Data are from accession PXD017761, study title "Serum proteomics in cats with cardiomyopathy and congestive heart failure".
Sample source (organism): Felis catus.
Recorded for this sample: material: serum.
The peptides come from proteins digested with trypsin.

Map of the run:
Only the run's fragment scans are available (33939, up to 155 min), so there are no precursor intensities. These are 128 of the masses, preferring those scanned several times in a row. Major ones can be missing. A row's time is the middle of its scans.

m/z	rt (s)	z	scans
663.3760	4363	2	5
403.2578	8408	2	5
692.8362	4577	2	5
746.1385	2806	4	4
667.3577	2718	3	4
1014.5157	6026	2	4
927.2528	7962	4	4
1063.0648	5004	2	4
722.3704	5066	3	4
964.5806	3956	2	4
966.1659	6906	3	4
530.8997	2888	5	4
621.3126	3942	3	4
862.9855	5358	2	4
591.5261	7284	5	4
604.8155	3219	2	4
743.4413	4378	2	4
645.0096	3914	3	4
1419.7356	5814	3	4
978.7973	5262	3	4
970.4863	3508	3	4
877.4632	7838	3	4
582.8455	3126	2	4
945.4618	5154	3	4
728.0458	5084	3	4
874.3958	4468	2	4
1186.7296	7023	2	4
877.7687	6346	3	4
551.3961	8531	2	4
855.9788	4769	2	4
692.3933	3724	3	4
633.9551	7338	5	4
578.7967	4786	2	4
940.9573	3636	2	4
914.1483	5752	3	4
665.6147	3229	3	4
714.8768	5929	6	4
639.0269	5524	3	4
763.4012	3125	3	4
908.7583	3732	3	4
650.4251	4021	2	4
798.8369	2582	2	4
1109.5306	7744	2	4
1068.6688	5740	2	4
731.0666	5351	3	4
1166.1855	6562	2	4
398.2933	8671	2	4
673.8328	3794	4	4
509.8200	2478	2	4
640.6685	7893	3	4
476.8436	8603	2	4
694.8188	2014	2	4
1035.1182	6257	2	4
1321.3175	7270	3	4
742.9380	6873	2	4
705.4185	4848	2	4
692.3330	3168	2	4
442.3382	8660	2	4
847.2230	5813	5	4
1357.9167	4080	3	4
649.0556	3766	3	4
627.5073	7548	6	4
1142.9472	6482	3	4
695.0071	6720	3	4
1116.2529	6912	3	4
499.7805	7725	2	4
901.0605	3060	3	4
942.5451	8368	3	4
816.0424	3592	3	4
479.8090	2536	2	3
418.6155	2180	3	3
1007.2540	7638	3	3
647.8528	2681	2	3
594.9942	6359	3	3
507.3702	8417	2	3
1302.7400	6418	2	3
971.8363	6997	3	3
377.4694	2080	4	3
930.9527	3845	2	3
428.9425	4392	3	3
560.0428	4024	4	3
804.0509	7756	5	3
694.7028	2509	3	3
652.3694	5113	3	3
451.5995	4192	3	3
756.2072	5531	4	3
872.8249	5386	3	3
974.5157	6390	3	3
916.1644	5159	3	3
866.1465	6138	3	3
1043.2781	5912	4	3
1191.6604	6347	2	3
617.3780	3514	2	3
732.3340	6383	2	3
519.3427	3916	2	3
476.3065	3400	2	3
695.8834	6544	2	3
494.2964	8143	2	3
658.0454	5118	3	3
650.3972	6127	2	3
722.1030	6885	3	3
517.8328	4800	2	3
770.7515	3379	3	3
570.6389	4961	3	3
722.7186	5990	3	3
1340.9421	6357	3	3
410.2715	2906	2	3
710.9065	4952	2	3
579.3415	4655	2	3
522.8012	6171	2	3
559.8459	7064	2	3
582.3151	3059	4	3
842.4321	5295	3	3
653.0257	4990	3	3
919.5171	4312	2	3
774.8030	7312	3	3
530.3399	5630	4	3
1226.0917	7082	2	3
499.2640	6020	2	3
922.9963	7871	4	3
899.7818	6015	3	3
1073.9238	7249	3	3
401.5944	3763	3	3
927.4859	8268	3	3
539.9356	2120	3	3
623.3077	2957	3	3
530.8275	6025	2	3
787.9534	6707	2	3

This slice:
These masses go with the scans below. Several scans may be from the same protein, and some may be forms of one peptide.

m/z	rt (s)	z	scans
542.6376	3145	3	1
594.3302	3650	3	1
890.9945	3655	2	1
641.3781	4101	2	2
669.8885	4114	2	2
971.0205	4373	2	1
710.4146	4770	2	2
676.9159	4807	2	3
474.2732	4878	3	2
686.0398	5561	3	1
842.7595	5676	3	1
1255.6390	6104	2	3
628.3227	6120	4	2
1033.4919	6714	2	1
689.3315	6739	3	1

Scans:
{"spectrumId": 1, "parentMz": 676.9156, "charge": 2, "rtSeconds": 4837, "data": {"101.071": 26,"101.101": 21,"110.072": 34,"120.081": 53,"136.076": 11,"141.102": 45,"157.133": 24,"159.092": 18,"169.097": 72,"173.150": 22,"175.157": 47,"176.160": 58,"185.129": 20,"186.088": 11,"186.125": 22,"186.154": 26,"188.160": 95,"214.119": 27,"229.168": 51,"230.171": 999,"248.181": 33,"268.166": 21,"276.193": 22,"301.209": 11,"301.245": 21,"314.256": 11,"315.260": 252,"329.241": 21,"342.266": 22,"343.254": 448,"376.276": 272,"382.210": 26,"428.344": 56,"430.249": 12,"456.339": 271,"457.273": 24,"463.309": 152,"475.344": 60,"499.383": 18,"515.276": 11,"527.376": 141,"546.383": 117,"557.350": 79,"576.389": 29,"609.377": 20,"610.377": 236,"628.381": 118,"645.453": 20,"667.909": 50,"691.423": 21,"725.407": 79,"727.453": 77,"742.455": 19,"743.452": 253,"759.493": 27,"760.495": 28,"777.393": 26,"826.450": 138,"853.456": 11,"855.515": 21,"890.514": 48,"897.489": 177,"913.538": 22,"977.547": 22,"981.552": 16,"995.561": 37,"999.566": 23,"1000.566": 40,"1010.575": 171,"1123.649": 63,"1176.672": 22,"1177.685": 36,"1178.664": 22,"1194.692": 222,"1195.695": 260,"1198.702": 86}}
Annotation: 120.081 [Imm-F] | 157.133 [int. LA-CO] | 185.129 [int. LA] | 230.171 [tag ion] | 315.260 [a1] | 343.254 [b1] | 376.276 [y1] | 428.344 [a2] | 456.339 [b2] | 463.309 [y2] | 499.383 [a3] | 527.376 [b3] | 610.377 [y3] | 667.909 [prec-H2O++] | 725.407 [y4] | 743.452 [b5] | 826.450 [y5] | 890.514 [b6] | 897.489 [y6] | 977.547 [b7] | 1010.575 [y7]
Call: (tmt)-LLATDFSK(tmt) (0.99)
Protein: Protein AMBP (AMBP, E1CJT2)
Another precursor seems to contribute: (tmt)-VLDAVQGSPAVNVAVK(tmt) [z=3] - 475.344 [y2] | 546.383 [y3] | 557.350 [b3] | 645.453 [y4] | 727.453 [b5] | 759.493 [y5] | 855.515 [b6] | 999.566 [b8]

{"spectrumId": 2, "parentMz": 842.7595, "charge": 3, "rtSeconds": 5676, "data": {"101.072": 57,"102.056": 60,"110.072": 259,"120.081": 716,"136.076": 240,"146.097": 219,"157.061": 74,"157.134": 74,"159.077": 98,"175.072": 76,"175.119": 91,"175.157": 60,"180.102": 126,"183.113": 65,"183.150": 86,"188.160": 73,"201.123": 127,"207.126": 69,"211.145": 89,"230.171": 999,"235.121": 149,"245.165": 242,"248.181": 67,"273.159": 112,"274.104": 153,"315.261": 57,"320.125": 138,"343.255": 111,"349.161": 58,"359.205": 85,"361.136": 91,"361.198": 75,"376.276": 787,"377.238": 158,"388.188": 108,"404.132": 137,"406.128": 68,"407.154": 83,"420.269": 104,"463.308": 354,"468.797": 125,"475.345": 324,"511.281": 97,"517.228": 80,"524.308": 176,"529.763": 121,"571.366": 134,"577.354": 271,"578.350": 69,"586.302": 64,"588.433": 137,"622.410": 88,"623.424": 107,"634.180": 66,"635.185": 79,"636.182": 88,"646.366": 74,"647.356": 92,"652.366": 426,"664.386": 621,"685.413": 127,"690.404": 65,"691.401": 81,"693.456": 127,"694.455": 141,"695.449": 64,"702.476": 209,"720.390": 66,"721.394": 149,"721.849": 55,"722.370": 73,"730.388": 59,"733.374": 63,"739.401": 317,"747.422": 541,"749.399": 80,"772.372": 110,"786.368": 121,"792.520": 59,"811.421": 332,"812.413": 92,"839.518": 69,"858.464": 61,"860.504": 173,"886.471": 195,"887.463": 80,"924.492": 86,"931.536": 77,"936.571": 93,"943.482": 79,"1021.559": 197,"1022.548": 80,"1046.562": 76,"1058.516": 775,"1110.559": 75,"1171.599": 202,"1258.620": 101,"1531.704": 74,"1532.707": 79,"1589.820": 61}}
Annotation: 101.072 [Imm-Q] | 120.081 [Imm-F] | 230.171 [tag ion] | 274.104 [int. SAD] | 320.125 [int. FGD] | 361.136 [int. SSAD] | 376.276 [y1] | 377.238 [b1] | 407.154 [int. SFGD] | 463.308 [y2] | 524.308 [b2] | 577.354 [y3] | 646.366 [y4-H2O] | 647.356 [y4-NH3] | 652.366 [b3] | 664.386 [y4] | 721.394 [b4-H2O] | 722.370 [b4-NH3] | 739.401 [b4] | 747.422 [y5-CH4SO] | 811.421 [y5] | 860.504 [y6-CH4SO] | 886.471 [b5] | 924.492 [y6] | 931.536 [y7-CH4SO] | 943.482 [b6] | 1046.562 [y8-CH4SO] | 1058.516 [b7] | 1110.559 [y8] | 1171.599 [b8] | 1258.620 [b9] | 1531.704 [b12] | 1532.707 [b12 13C]
Call: (tmt)-FFQSFGDLSSADAIM(ox)SNSK(tmt) (0.99)
Protein: a variant or close relative of Hemoglobin subunit beta-A/B (HBB, P07412)

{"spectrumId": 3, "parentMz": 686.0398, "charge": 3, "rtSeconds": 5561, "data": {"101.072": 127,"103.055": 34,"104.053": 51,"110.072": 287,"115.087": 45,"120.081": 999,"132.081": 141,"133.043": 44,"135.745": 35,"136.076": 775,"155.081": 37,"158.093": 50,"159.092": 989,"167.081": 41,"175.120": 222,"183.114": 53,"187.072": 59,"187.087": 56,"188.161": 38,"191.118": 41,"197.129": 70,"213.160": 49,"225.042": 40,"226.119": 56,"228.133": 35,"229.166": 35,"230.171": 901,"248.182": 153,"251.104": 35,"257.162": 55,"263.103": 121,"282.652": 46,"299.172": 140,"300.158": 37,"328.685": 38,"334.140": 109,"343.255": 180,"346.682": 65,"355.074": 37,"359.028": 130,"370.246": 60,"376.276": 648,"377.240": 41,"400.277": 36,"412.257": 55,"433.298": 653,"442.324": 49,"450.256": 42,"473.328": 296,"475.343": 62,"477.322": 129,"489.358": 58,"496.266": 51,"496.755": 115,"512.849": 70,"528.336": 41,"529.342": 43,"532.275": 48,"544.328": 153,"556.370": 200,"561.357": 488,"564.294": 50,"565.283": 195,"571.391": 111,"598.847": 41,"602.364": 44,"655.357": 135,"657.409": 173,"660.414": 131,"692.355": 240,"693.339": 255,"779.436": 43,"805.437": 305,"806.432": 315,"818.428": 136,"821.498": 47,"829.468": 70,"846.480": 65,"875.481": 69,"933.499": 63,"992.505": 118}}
Annotation: 101.072 [Imm-Q] | 120.081 [Imm-F] | 136.076 [Imm-Y] | 159.092 [Imm-W] | 187.072 [int. DA] | 228.133 [int. VQ] | 230.171 [tag ion] | 263.103 [int. FD] | 299.172 [int. AVQ] | 334.140 [int. AFD] | 376.276 [y1] | 433.298 [y2] | 450.256 [b2] | 544.328 [y3-NH3] | 561.357 [y3] | 565.283 [b3] | 693.339 [b4] | 806.432 [b5] | 829.468 [y6-NH3] | 992.505 [b6]
Call: (tmt)-GYN(deam)QLWAFDAVQGK(tmt) (0.85); alternatively (tmt)-GYNQ(deam)LWAFDAVQGK(tmt) (0.05)
Protein: Protein AMBP (AMBP, E1CJT2)

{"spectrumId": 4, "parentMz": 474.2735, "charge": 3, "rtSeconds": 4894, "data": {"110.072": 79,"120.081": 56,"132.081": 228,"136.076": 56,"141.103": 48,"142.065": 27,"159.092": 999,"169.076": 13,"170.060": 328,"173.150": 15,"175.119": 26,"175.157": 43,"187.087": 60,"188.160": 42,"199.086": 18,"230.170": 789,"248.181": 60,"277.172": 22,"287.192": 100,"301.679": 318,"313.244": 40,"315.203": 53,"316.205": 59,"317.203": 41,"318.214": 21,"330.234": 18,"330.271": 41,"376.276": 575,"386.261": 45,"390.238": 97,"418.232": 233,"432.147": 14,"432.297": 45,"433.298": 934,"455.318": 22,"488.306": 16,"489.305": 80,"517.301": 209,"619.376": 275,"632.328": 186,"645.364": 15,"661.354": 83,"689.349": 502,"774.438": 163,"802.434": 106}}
Annotation: 159.092 [Imm-W] | 230.170 [tag ion] | 287.192 [b1] | 301.679 [y3-NH3++] | 376.276 [y1] | 390.238 [a2] | 418.232 [b2] | 433.298 [y2] | 489.305 [a3] | 517.301 [b3] | 619.376 [y3] | 632.328 [b4] | 661.354 [a5] | 689.349 [b5] | 774.438 [a6] | 802.434 [b6]
Call: (tmt)-GMVN(deam)GLWGK(tmt) (0.99)
Protein: a variant or close relative of Hemoglobin subunit beta-A/B (HBB, P07412)

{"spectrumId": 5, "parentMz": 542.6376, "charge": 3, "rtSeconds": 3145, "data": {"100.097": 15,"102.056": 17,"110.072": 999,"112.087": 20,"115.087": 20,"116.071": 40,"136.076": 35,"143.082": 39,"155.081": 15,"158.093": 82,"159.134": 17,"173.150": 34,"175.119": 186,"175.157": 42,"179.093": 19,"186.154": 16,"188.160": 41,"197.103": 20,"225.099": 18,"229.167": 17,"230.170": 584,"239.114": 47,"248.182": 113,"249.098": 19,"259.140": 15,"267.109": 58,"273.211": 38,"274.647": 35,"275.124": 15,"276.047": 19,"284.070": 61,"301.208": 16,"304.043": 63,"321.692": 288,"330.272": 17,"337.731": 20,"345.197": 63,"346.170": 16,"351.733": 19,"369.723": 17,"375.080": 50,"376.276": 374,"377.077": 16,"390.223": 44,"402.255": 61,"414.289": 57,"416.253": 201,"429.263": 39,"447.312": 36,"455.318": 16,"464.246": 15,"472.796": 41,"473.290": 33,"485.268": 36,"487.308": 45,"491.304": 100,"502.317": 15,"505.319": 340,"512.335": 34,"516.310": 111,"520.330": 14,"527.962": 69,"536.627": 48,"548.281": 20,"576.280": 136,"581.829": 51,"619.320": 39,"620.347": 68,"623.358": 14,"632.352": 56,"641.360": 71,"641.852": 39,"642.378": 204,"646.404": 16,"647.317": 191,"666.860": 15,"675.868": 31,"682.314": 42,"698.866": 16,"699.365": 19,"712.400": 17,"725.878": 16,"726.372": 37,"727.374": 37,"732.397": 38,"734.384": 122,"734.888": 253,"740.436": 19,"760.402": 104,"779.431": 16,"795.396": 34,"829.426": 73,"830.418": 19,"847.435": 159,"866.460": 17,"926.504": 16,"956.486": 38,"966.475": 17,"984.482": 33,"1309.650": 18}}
Annotation: 102.056 [Imm-E] | 112.087 [Imm-R-NH3] | 158.093 [y1-NH3] | 175.119 [y1] | 230.170 [tag ion] | 259.140 [y2-NH3] | 345.197 [b1] | 346.170 [y3-NH3] | 351.733 [b2++] | 416.253 [b3++] | 464.246 [y4] | 472.796 [b4++] | 516.310 [b5++] | 536.627 [prec-H2O+++] | 581.829 [b6++] | 623.358 [b7-H2O++] | 632.352 [b7++] | 641.360 [y9++] | 666.860 [b8-H2O++] | 675.868 [b8++] | 682.314 [y6] | 795.396 [y7]
Call: (tmt)-DK(tmt)EISMTSTR (0.99)
Protein: Protein AMBP (AMBP, E1CJT2)
Another precursor seems to contribute: (tmt)-WC(cam)AISHHEK(tmt) [z=3] - 376.276 [y1] | 505.319 [y2] | 576.280 [b2] | 642.378 [y3] | 647.317 [b3] | 760.402 [b4] | 779.431 [y4] | 847.435 [b5]

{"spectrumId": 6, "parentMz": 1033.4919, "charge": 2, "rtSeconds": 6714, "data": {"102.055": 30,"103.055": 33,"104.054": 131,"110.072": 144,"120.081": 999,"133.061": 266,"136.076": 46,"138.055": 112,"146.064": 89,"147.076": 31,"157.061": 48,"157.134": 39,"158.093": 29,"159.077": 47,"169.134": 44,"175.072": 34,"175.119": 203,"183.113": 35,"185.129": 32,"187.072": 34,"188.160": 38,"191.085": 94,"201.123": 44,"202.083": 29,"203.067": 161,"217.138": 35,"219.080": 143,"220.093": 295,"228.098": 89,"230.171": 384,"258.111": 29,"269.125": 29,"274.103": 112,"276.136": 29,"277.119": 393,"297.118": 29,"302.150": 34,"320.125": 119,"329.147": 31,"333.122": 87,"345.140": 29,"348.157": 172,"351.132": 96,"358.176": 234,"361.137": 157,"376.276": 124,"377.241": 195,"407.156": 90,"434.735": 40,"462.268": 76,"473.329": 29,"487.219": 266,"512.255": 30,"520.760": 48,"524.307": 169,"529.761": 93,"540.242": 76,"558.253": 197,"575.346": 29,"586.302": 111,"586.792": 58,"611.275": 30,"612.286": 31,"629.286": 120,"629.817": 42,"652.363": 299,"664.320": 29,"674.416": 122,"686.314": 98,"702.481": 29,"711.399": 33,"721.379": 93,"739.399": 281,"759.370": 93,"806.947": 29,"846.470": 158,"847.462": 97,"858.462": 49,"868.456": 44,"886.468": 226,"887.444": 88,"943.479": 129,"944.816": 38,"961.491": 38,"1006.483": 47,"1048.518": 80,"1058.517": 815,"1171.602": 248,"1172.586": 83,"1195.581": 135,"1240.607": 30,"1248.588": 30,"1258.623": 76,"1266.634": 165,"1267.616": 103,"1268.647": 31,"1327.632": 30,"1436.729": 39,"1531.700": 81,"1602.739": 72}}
Relative to scan 2, the neutral mass is about 460.29 Da lighter. Shared peaks include scan 2's b3, b4, b5, b6, b7, b8, b9 and b12. Shifted by that mass: that scan's y5 to 351.132 (y3 here).
Annotation: 104.054 [Imm-M] | 120.081 [Imm-F] | 133.061 [y1] | 147.076 [int. SS-CO] | 157.061 [int. SS-H2O] | 157.134 [int. AI-CO] | 159.077 [int. SA] | 175.072 [int. SS] | 183.113 [int. LS-H2O] | 185.129 [int. AI] | 187.072 [int. AD] | 191.085 [int. MS-CO] | 201.123 [int. LS] | 202.083 [y2-H2O] | 203.067 [y2-NH3] | 219.080 [int. MS] | 220.093 [y2] | 230.171 [tag ion] | 274.103 [int. SAD] | 276.136 [int. FQ] | 320.125 [int. FGD] | 333.122 [y3-H2O] | 345.140 [int. SADA] | 351.132 [y3] | 361.137 [int. SSAD] | 377.241 [b1] | 407.156 [int. SFGD] | 524.307 [b2] | 652.363 [b3] | 711.399 [a4] | 721.379 [b4-H2O] | 739.399 [b4] | 868.456 [b5-H2O] | 886.468 [b5] | 943.479 [b6] | 1058.517 [b7] | 1171.602 [b8] | 1240.607 [b9-H2O] | 1258.623 [b9] | 1327.632 [b10-H2O] | 1531.700 [b12] | 1602.739 [b13]
Call: (tmt)-FFQSFGDLSSADAIMSN (0.99)
Protein: a variant or close relative of Hemoglobin subunit beta-A/B (HBB, P07412)

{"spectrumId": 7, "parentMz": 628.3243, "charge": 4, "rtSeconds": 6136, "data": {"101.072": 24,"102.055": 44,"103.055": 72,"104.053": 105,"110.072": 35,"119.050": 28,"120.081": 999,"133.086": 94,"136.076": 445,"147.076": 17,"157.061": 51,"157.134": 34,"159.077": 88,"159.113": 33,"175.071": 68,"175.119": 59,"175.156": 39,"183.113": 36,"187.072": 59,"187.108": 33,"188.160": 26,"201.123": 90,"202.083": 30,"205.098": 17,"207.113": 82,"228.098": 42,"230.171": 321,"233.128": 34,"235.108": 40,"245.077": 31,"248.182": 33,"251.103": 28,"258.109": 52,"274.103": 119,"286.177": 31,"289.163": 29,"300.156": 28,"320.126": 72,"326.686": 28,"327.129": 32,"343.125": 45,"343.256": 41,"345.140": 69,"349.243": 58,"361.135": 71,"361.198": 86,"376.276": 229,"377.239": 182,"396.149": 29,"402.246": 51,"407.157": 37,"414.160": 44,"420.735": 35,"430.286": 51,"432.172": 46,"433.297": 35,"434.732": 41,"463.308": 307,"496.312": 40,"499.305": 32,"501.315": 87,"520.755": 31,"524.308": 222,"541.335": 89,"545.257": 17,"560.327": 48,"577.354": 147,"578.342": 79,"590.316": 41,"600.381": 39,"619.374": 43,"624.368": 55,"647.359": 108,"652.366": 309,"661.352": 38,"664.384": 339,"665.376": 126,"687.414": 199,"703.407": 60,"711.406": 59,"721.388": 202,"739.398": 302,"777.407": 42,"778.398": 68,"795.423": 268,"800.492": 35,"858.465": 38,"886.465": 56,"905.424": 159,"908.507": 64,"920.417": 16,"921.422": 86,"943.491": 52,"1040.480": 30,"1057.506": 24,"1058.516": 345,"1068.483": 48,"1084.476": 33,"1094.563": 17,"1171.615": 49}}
Against scan 2, the neutral mass is about 15.99 Da lighter. Recurring here: that scan's b4, b5, b6, b7, y1, y2, y3 and y4. Shifted by that mass: that scan's y5 to 795.423, y6 to 908.507, y8 to 1094.563.
Annotation: 101.072 [Imm-Q] | 104.053 [Imm-M] | 120.081 [Imm-F] | 147.076 [int. SS-CO] | 157.061 [int. SS-H2O] | 159.077 [int. SA] | 175.071 [int. SS] | 183.113 [int. LS-H2O] | 187.072 [int. AD] | 201.123 [int. LS] | 202.083 [int. SN] | 205.098 [int. FG] | 207.113 [int. SF-CO] | 230.171 [tag ion] | 235.108 [int. SF] | 258.109 [int. ADA] | 274.103 [int. SAD] | 300.156 [int. DAI] | 320.126 [int. FGD] | 345.140 [int. SADA] | 349.243 [a1] | 361.135 [int. SSAD] | 376.276 [y1] | 377.239 [b1] | 407.157 [int. SFGD] | 463.308 [y2] | 496.312 [a2] | 524.308 [b2] | 560.327 [y3-NH3] | 577.354 [y3] | 624.368 [a3] | 647.359 [y4-NH3] | 652.366 [b3] | 664.384 [y4] | 711.406 [a4] | 721.388 [b4-H2O] | 739.398 [b4] | 777.407 [y5-H2O] | 778.398 [y5-NH3] | 795.423 [y5] | 886.465 [b5] | 908.507 [y6] | 943.491 [b6] | 1058.516 [b7] | 1094.563 [y8]
Call: (tmt)-FFQSFGDLSSADAIMSNSK(tmt) (0.99)
Protein: a variant or close relative of Hemoglobin subunit beta-A/B (HBB, P07412)

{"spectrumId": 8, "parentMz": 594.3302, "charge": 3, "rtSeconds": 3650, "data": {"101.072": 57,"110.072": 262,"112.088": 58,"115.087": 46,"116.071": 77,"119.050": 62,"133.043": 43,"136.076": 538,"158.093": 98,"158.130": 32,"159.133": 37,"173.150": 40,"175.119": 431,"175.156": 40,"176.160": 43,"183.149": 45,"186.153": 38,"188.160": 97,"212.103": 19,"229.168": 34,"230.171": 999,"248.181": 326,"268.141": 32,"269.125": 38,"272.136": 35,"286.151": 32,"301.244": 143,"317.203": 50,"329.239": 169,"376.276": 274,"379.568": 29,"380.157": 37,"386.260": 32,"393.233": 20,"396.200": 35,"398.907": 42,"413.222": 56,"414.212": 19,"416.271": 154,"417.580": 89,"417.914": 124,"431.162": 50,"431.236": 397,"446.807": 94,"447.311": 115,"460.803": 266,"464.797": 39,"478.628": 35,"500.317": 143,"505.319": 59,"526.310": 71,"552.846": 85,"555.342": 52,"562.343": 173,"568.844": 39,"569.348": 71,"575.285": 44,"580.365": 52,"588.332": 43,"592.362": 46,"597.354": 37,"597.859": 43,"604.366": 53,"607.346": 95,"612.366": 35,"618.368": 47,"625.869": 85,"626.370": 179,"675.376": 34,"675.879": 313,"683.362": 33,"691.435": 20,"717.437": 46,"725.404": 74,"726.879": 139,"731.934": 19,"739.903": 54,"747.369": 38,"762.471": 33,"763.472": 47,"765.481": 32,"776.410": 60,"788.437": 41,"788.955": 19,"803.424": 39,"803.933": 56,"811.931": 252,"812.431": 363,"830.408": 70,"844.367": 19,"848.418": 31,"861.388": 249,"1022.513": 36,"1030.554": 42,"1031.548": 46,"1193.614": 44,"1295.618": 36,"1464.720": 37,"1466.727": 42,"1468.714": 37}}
Annotation: 101.072 [Imm-Q] | 112.088 [Imm-R-NH3] | 158.093 [y1-NH3] | 175.119 [y1] | 230.171 [tag ion] | 286.151 [y2-NH3] | 301.244 [a1] | 329.239 [b1] | 414.212 [y3-NH3] | 416.271 [b2] | 431.162 [int. PSMD] | 431.236 [y3] | 460.803 [b4++] | 552.846 [b6++] | 588.332 [prec-H2O+++] | 592.362 [int. SFK(tmt)] | 618.368 [b7++] | 675.879 [b8++] | 683.362 [y9++] | 726.879 [y10++] | 739.903 [b9++] | 803.933 [b10++] | 844.367 [y7-NH3] | 861.388 [y7]
Call: (tmt)-VSFK(tmt)PSMDQQR (0.99)
Protein: Inter-alpha-trypsin inhibitor heavy chain H3 (ITIH3, A0ABI8ADJ3)

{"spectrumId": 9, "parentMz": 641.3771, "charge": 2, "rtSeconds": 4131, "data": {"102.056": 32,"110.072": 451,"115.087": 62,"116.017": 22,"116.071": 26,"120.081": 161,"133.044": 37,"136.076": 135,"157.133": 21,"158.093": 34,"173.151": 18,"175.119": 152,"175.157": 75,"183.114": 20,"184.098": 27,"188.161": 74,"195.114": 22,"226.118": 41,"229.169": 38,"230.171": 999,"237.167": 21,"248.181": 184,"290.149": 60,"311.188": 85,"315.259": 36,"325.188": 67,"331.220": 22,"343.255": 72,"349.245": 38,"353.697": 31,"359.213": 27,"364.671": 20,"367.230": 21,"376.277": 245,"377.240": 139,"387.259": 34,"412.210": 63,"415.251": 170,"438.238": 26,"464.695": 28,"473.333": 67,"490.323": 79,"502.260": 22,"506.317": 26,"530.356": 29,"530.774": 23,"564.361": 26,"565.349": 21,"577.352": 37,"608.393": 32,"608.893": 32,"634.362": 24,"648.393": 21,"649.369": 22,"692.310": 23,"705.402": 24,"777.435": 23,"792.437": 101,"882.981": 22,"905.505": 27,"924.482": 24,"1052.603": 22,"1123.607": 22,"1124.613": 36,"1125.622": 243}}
Annotation: 102.056 [Imm-E] | 120.081 [Imm-F] | 230.171 [tag ion] | 349.245 [a1] | 376.277 [y1] | 377.240 [b1] | 490.323 [b2] | 577.352 [b3] | 634.362 [y3] | 648.393 [b4] | 705.402 [y4] | 777.435 [b5] | 792.437 [y5] | 905.505 [y6]
Call: (tmt)-FLSAEEK(tmt) (0.99)
Protein: a variant or close relative of Hemoglobin subunit beta-A/B (HBB, P07412)

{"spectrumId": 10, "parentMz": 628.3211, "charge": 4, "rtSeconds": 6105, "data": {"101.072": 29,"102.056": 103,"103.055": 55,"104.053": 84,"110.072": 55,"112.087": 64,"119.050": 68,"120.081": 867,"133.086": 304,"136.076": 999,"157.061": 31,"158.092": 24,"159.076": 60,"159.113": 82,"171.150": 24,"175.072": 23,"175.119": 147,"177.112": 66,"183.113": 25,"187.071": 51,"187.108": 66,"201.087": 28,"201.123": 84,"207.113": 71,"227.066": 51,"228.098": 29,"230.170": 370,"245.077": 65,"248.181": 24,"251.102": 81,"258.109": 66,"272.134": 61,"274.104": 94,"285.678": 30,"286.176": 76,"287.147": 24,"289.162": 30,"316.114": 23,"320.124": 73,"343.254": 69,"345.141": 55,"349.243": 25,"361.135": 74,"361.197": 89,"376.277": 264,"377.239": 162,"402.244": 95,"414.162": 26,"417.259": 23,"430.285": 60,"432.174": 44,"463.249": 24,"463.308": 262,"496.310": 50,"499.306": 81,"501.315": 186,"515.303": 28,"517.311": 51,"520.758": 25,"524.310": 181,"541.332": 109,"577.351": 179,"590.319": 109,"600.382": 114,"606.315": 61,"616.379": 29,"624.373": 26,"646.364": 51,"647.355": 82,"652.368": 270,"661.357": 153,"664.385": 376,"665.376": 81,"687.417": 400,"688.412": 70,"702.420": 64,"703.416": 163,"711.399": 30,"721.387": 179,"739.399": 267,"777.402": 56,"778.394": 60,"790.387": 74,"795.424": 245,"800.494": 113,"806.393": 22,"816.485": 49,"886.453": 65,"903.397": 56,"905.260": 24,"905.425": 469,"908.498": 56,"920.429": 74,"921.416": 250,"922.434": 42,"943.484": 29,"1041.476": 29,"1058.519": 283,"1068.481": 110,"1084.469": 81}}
Same precursor as scan 7. The peaks in common include scan 7's b6, b7, y1, y2, y3, y4, y5 and y6.
Annotation: 101.072 [Imm-Q] | 104.053 [Imm-M] | 120.081 [Imm-F] | 230.170 [tag ion] | 258.109 [int. ADA] | 274.104 [int. SAD] | 320.124 [int. FGD] | 345.141 [int. SADA] | 349.243 [a1] | 361.135 [int. SSAD] | 376.277 [y1] | 377.239 [b1] | 463.308 [y2] | 496.310 [a2] | 524.310 [b2] | 577.351 [y3] | 624.373 [a3] | 647.355 [y4-NH3] | 652.368 [b3] | 664.385 [y4] | 711.399 [a4] | 721.387 [b4-H2O] | 739.399 [b4] | 778.394 [y5-NH3] | 795.424 [y5] | 908.498 [y6] | 943.484 [b6] | 1058.519 [b7]
Call: (tmt)-FFQSFGDLSSADAIMSNSK(tmt) (0.99)
Protein: a variant or close relative of Hemoglobin subunit beta-A/B (HBB, P07412)

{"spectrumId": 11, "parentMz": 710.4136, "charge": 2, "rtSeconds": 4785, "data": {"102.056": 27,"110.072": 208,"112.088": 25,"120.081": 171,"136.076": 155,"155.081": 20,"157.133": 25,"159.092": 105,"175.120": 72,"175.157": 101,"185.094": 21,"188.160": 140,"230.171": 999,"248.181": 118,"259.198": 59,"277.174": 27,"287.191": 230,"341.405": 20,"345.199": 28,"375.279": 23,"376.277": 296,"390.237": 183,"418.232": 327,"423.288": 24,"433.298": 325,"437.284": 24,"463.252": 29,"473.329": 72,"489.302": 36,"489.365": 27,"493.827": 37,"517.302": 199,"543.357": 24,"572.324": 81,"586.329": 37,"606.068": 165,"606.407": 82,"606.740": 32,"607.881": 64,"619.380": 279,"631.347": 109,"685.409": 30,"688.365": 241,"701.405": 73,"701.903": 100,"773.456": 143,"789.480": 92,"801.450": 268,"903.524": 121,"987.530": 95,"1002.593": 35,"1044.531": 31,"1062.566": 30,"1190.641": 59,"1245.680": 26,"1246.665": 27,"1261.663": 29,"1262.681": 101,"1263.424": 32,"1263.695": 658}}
Compared with scan 4, this peptide measures about 0.99 Da lighter. Shared peaks include scan 4's b1, b2, b3, y1, y2 and y3. Shifted by that mass: scan 4's b4 to 631.347, b5 to 688.365, b6 to 801.450.
Annotation: 159.092 [Imm-W] | 230.171 [tag ion] | 259.198 [a1] | 287.191 [b1] | 376.277 [y1] | 390.237 [a2] | 418.232 [b2] | 433.298 [y2] | 489.302 [a3] | 517.302 [b3] | 619.380 [y3] | 631.347 [b4] | 688.365 [b5] | 701.405 [prec-H2O++] | 701.903 [prec-NH3++] | 773.456 [a6] | 789.480 [y5] | 801.450 [b6] | 903.524 [y6] | 987.530 [b7] | 1002.593 [y7]
Call: (tmt)-GMVNGLWGK(tmt) (0.99)
Protein: a variant or close relative of Hemoglobin subunit beta-A/B (HBB, P07412)

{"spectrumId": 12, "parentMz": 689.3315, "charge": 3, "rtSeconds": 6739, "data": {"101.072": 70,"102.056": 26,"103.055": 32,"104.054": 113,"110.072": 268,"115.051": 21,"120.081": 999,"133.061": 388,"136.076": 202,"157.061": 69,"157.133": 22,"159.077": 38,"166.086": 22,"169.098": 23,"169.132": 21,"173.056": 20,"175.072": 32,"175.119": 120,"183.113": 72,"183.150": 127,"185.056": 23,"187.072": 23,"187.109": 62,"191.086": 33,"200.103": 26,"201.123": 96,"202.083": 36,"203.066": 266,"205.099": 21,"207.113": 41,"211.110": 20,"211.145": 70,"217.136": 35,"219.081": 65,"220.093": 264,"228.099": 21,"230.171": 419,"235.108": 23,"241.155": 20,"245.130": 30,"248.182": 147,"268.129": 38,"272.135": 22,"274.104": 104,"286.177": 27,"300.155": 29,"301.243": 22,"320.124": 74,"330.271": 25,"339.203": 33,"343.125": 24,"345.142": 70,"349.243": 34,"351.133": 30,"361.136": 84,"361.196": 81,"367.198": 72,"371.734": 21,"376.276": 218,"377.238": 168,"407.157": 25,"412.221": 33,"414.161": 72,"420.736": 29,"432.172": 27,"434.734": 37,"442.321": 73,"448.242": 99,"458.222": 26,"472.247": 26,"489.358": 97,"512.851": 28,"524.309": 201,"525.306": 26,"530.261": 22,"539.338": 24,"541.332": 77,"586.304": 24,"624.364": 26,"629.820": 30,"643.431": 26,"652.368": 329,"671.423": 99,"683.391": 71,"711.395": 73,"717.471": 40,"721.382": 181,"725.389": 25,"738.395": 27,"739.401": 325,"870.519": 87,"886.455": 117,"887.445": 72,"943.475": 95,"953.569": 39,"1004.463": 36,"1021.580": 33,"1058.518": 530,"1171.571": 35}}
The same neutral mass as scan 6, at another charge and at about the same time. The peaks in common include scan 6's b1, b2, b3, b4, b7, y1, y2 and y3.
Annotation: 101.072 [Imm-Q] | 104.054 [Imm-M] | 115.051 [y1-H2O] | 120.081 [Imm-F] | 133.061 [y1] | 157.061 [int. SS-H2O] | 159.077 [int. SA] | 173.056 [int. GD] | 175.072 [int. SS] | 183.113 [int. LS-H2O] | 187.072 [int. AD] | 191.086 [int. MS-CO] | 201.123 [int. LS] | 202.083 [y2-H2O] | 203.066 [y2-NH3] | 205.099 [int. FG] | 207.113 [int. SF-CO] | 219.081 [int. MS] | 220.093 [y2] | 230.171 [tag ion] | 235.108 [int. SF] | 274.104 [int. SAD] | 300.155 [int. DAI] | 320.124 [int. FGD] | 345.142 [int. SADA] | 349.243 [a1] | 351.133 [y3] | 361.136 [int. SSAD] | 377.238 [b1] | 407.157 [int. SFGD] | 524.309 [b2] | 624.364 [a3] | 652.368 [b3] | 721.382 [b4-H2O] | 739.401 [b4] | 1058.518 [b7]
Call: (tmt)-FFQSFGDLSSADAIMSN (0.99)
Protein: a variant or close relative of Hemoglobin subunit beta-A/B (HBB, P07412)

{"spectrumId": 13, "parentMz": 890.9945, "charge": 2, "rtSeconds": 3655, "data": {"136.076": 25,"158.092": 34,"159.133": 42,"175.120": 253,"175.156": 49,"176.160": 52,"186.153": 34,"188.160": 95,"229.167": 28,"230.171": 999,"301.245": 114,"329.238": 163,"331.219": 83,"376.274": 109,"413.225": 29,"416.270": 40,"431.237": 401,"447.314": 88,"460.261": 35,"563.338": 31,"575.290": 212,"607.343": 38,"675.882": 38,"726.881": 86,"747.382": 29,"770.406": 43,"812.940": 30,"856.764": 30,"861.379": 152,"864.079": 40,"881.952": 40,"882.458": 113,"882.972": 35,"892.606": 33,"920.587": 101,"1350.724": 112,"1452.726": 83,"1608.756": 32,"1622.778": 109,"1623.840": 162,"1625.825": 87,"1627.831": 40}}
The same neutral mass as scan 8, in a different charge state and at about the same time. Shared peaks include scan 8's b1, b2, b8++, y1, y3, y7 and y10++.
Annotation: 158.092 [y1-NH3] | 175.120 [y1] | 230.171 [tag ion] | 301.245 [a1] | 329.238 [b1] | 413.225 [y3-H2O] | 416.270 [b2] | 431.237 [y3] | 563.338 [b3] | 675.882 [b8++] | 726.881 [y10++] | 861.379 [y7] | 892.606 [a4] | 920.587 [b4] | 1350.724 [b8] | 1452.726 [y10]
Call: (tmt)-VSFK(tmt)PSMDQQR (0.99)
Protein: Inter-alpha-trypsin inhibitor heavy chain H3 (ITIH3, A0ABI8ADJ3)

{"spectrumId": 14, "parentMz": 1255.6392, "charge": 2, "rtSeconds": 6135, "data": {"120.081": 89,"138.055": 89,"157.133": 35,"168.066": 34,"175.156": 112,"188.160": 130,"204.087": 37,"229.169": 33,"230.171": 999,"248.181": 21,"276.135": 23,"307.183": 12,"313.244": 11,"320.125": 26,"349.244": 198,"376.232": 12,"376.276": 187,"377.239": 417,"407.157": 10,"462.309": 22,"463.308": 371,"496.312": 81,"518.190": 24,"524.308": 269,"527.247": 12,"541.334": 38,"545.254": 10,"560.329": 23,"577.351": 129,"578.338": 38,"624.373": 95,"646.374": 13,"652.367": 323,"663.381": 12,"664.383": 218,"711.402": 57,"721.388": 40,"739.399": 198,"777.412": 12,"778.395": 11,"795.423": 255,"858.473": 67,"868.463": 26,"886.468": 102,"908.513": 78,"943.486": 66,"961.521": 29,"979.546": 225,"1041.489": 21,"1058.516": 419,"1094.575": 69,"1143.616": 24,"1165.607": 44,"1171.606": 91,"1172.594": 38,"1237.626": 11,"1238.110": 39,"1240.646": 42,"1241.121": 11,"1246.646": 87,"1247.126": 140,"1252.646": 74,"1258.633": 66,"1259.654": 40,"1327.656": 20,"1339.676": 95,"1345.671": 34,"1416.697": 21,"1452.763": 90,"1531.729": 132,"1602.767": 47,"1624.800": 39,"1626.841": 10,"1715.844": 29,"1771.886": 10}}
Same neutral mass as scan 7, in a different charge state and at about the same time. Recurring here: scan 7's b7, y1, y2, y3, y4, y5, y6 and y8.
Annotation: 120.081 [Imm-F] | 230.171 [tag ion] | 276.135 [int. FQ] | 320.125 [int. FGD] | 349.244 [a1] | 376.276 [y1] | 377.239 [b1] | 407.157 [int. SFGD] | 463.308 [y2] | 496.312 [a2] | 524.308 [b2] | 560.329 [y3-NH3] | 577.351 [y3] | 624.373 [a3] | 646.374 [y4-H2O] | 652.367 [b3] | 664.383 [y4] | 711.402 [a4] | 721.388 [b4-H2O] | 739.399 [b4] | 777.412 [y5-H2O] | 778.395 [y5-NH3] | 795.423 [y5] | 858.473 [a5] | 868.463 [b5-H2O] | 886.468 [b5] | 908.513 [y6] | 943.486 [b6] | 979.546 [y7] | 1041.489 [b7-NH3] | 1058.516 [b7] | 1094.575 [y8] | 1165.607 [y9] | 1171.606 [b8] | 1247.126 [prec-NH3++] | 1252.646 [y10] | 1258.633 [b9] | 1327.656 [b10-H2O] | 1339.676 [y11] | 1345.671 [b10] | 1416.697 [b11] | 1452.763 [y12] | 1531.729 [b12] | 1602.767 [b13] | 1624.800 [y14] | 1715.844 [b14] | 1771.886 [y15]
Call: (tmt)-FFQSFGDLSSADAIMSNSK(tmt) (0.99)
Protein: a variant or close relative of Hemoglobin subunit beta-A/B (HBB, P07412)

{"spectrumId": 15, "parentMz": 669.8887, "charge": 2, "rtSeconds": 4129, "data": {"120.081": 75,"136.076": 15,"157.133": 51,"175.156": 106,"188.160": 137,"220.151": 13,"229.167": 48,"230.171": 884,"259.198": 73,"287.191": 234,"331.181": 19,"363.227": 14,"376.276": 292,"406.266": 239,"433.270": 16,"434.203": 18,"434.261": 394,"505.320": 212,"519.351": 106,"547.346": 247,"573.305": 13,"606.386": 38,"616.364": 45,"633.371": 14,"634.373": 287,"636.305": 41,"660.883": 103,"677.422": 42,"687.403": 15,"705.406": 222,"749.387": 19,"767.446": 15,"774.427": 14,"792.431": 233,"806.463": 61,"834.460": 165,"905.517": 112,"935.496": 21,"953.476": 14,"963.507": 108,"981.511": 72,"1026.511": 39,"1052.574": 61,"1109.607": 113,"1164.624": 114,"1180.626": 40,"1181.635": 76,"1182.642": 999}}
Compared with scan 9, this peptide measures about 57.02 Da heavier. The peaks in common include that scan's y1, y5 and y6. Shifted by that mass: that scan's b1 to 434.261 (b2 here), b2 to 547.346 (b3 here), b3 to 634.373 (b4 here), b4 to 705.406 (b5 here), b5 to 834.460 (b6 here).
Annotation: 120.081 [Imm-F] | 230.171 [tag ion] | 259.198 [a1] | 287.191 [b1] | 376.276 [y1] | 406.266 [a2] | 434.261 [b2] | 505.320 [y2] | 519.351 [a3] | 547.346 [b3] | 606.386 [a4] | 616.364 [b4-H2O] | 634.373 [b4] | 660.883 [prec-H2O++] | 677.422 [a5] | 687.403 [b5-H2O] | 705.406 [b5] | 774.427 [y5-H2O] | 792.431 [y5] | 806.463 [a6] | 834.460 [b6] | 905.517 [y6] | 963.507 [b7] | 1052.574 [y7]
Call: (tmt)-GFLSAEEK(tmt) (0.99)
Protein: a variant or close relative of Hemoglobin subunit beta-A/B (HBB, P07412)

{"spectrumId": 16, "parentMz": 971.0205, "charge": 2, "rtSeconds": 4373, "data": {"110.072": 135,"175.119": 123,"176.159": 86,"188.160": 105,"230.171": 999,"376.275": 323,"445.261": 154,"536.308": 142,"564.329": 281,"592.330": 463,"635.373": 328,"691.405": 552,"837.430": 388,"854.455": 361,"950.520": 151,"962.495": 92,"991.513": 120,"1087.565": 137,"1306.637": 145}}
Annotation: 110.072 [Imm-H] | 230.171 [tag ion] | 376.275 [y1] | 445.261 [b2] | 536.308 [y2] | 564.329 [a3] | 592.330 [b3] | 635.373 [y3] | 691.405 [b4] | 837.430 [y5] | 854.455 [b5] | 950.520 [y6] | 962.495 [prec-NH3++] | 991.513 [b6] | 1087.565 [y7] | 1306.637 [b9]
Call: (tmt)-TNFVYHLSDVC(cam)K(tmt) (0.99)
Protein: Joining chain of multimeric IgA and IgM (AK6, A0ABI7X8W1)

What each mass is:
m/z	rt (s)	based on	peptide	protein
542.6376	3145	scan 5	(tmt)-DK(tmt)EISMTSTR	AMBP
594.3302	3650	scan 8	(tmt)-VSFK(tmt)PSMDQQR	ITIH3
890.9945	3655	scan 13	(tmt)-VSFK(tmt)PSMDQQR	ITIH3
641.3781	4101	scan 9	(tmt)-FLSAEEK(tmt)	a variant or close relative of HBB
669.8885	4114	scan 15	(tmt)-GFLSAEEK(tmt)	a variant or close relative of HBB
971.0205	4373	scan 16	(tmt)-TNFVYHLSDVC(cam)K(tmt)	AK6
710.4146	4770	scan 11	(tmt)-GMVNGLWGK(tmt)	a variant or close relative of HBB
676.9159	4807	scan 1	(tmt)-LLATDFSK(tmt)	AMBP
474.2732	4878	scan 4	(tmt)-GMVN(deam)GLWGK(tmt)	a variant or close relative of HBB
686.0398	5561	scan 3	(tmt)-GYN(deam)QLWAFDAVQGK(tmt) (site uncertain)	AMBP
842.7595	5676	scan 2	(tmt)-FFQSFGDLSSADAIM(ox)SNSK(tmt)	a variant or close relative of HBB
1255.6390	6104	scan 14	(tmt)-FFQSFGDLSSADAIMSNSK(tmt)	a variant or close relative of HBB
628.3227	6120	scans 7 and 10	(tmt)-FFQSFGDLSSADAIMSNSK(tmt)	a variant or close relative of HBB
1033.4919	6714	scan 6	(tmt)-FFQSFGDLSSADAIMSN	a variant or close relative of HBB
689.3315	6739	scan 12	(tmt)-FFQSFGDLSSADAIMSN	a variant or close relative of HBB

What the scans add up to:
- Scans 1, 3 and 5: 3 peptides of Protein AMBP (AMBP, E1CJT2). These scans cover residues 76-85, 219-226 and 298-311 of its 352 residues.
- Scans 2, 4, 6, 7, 9, 10, 11, 12, 14 and 15: 5 peptides of Hemoglobin subunit beta-A/B (HBB, P07412) or of its close relatives.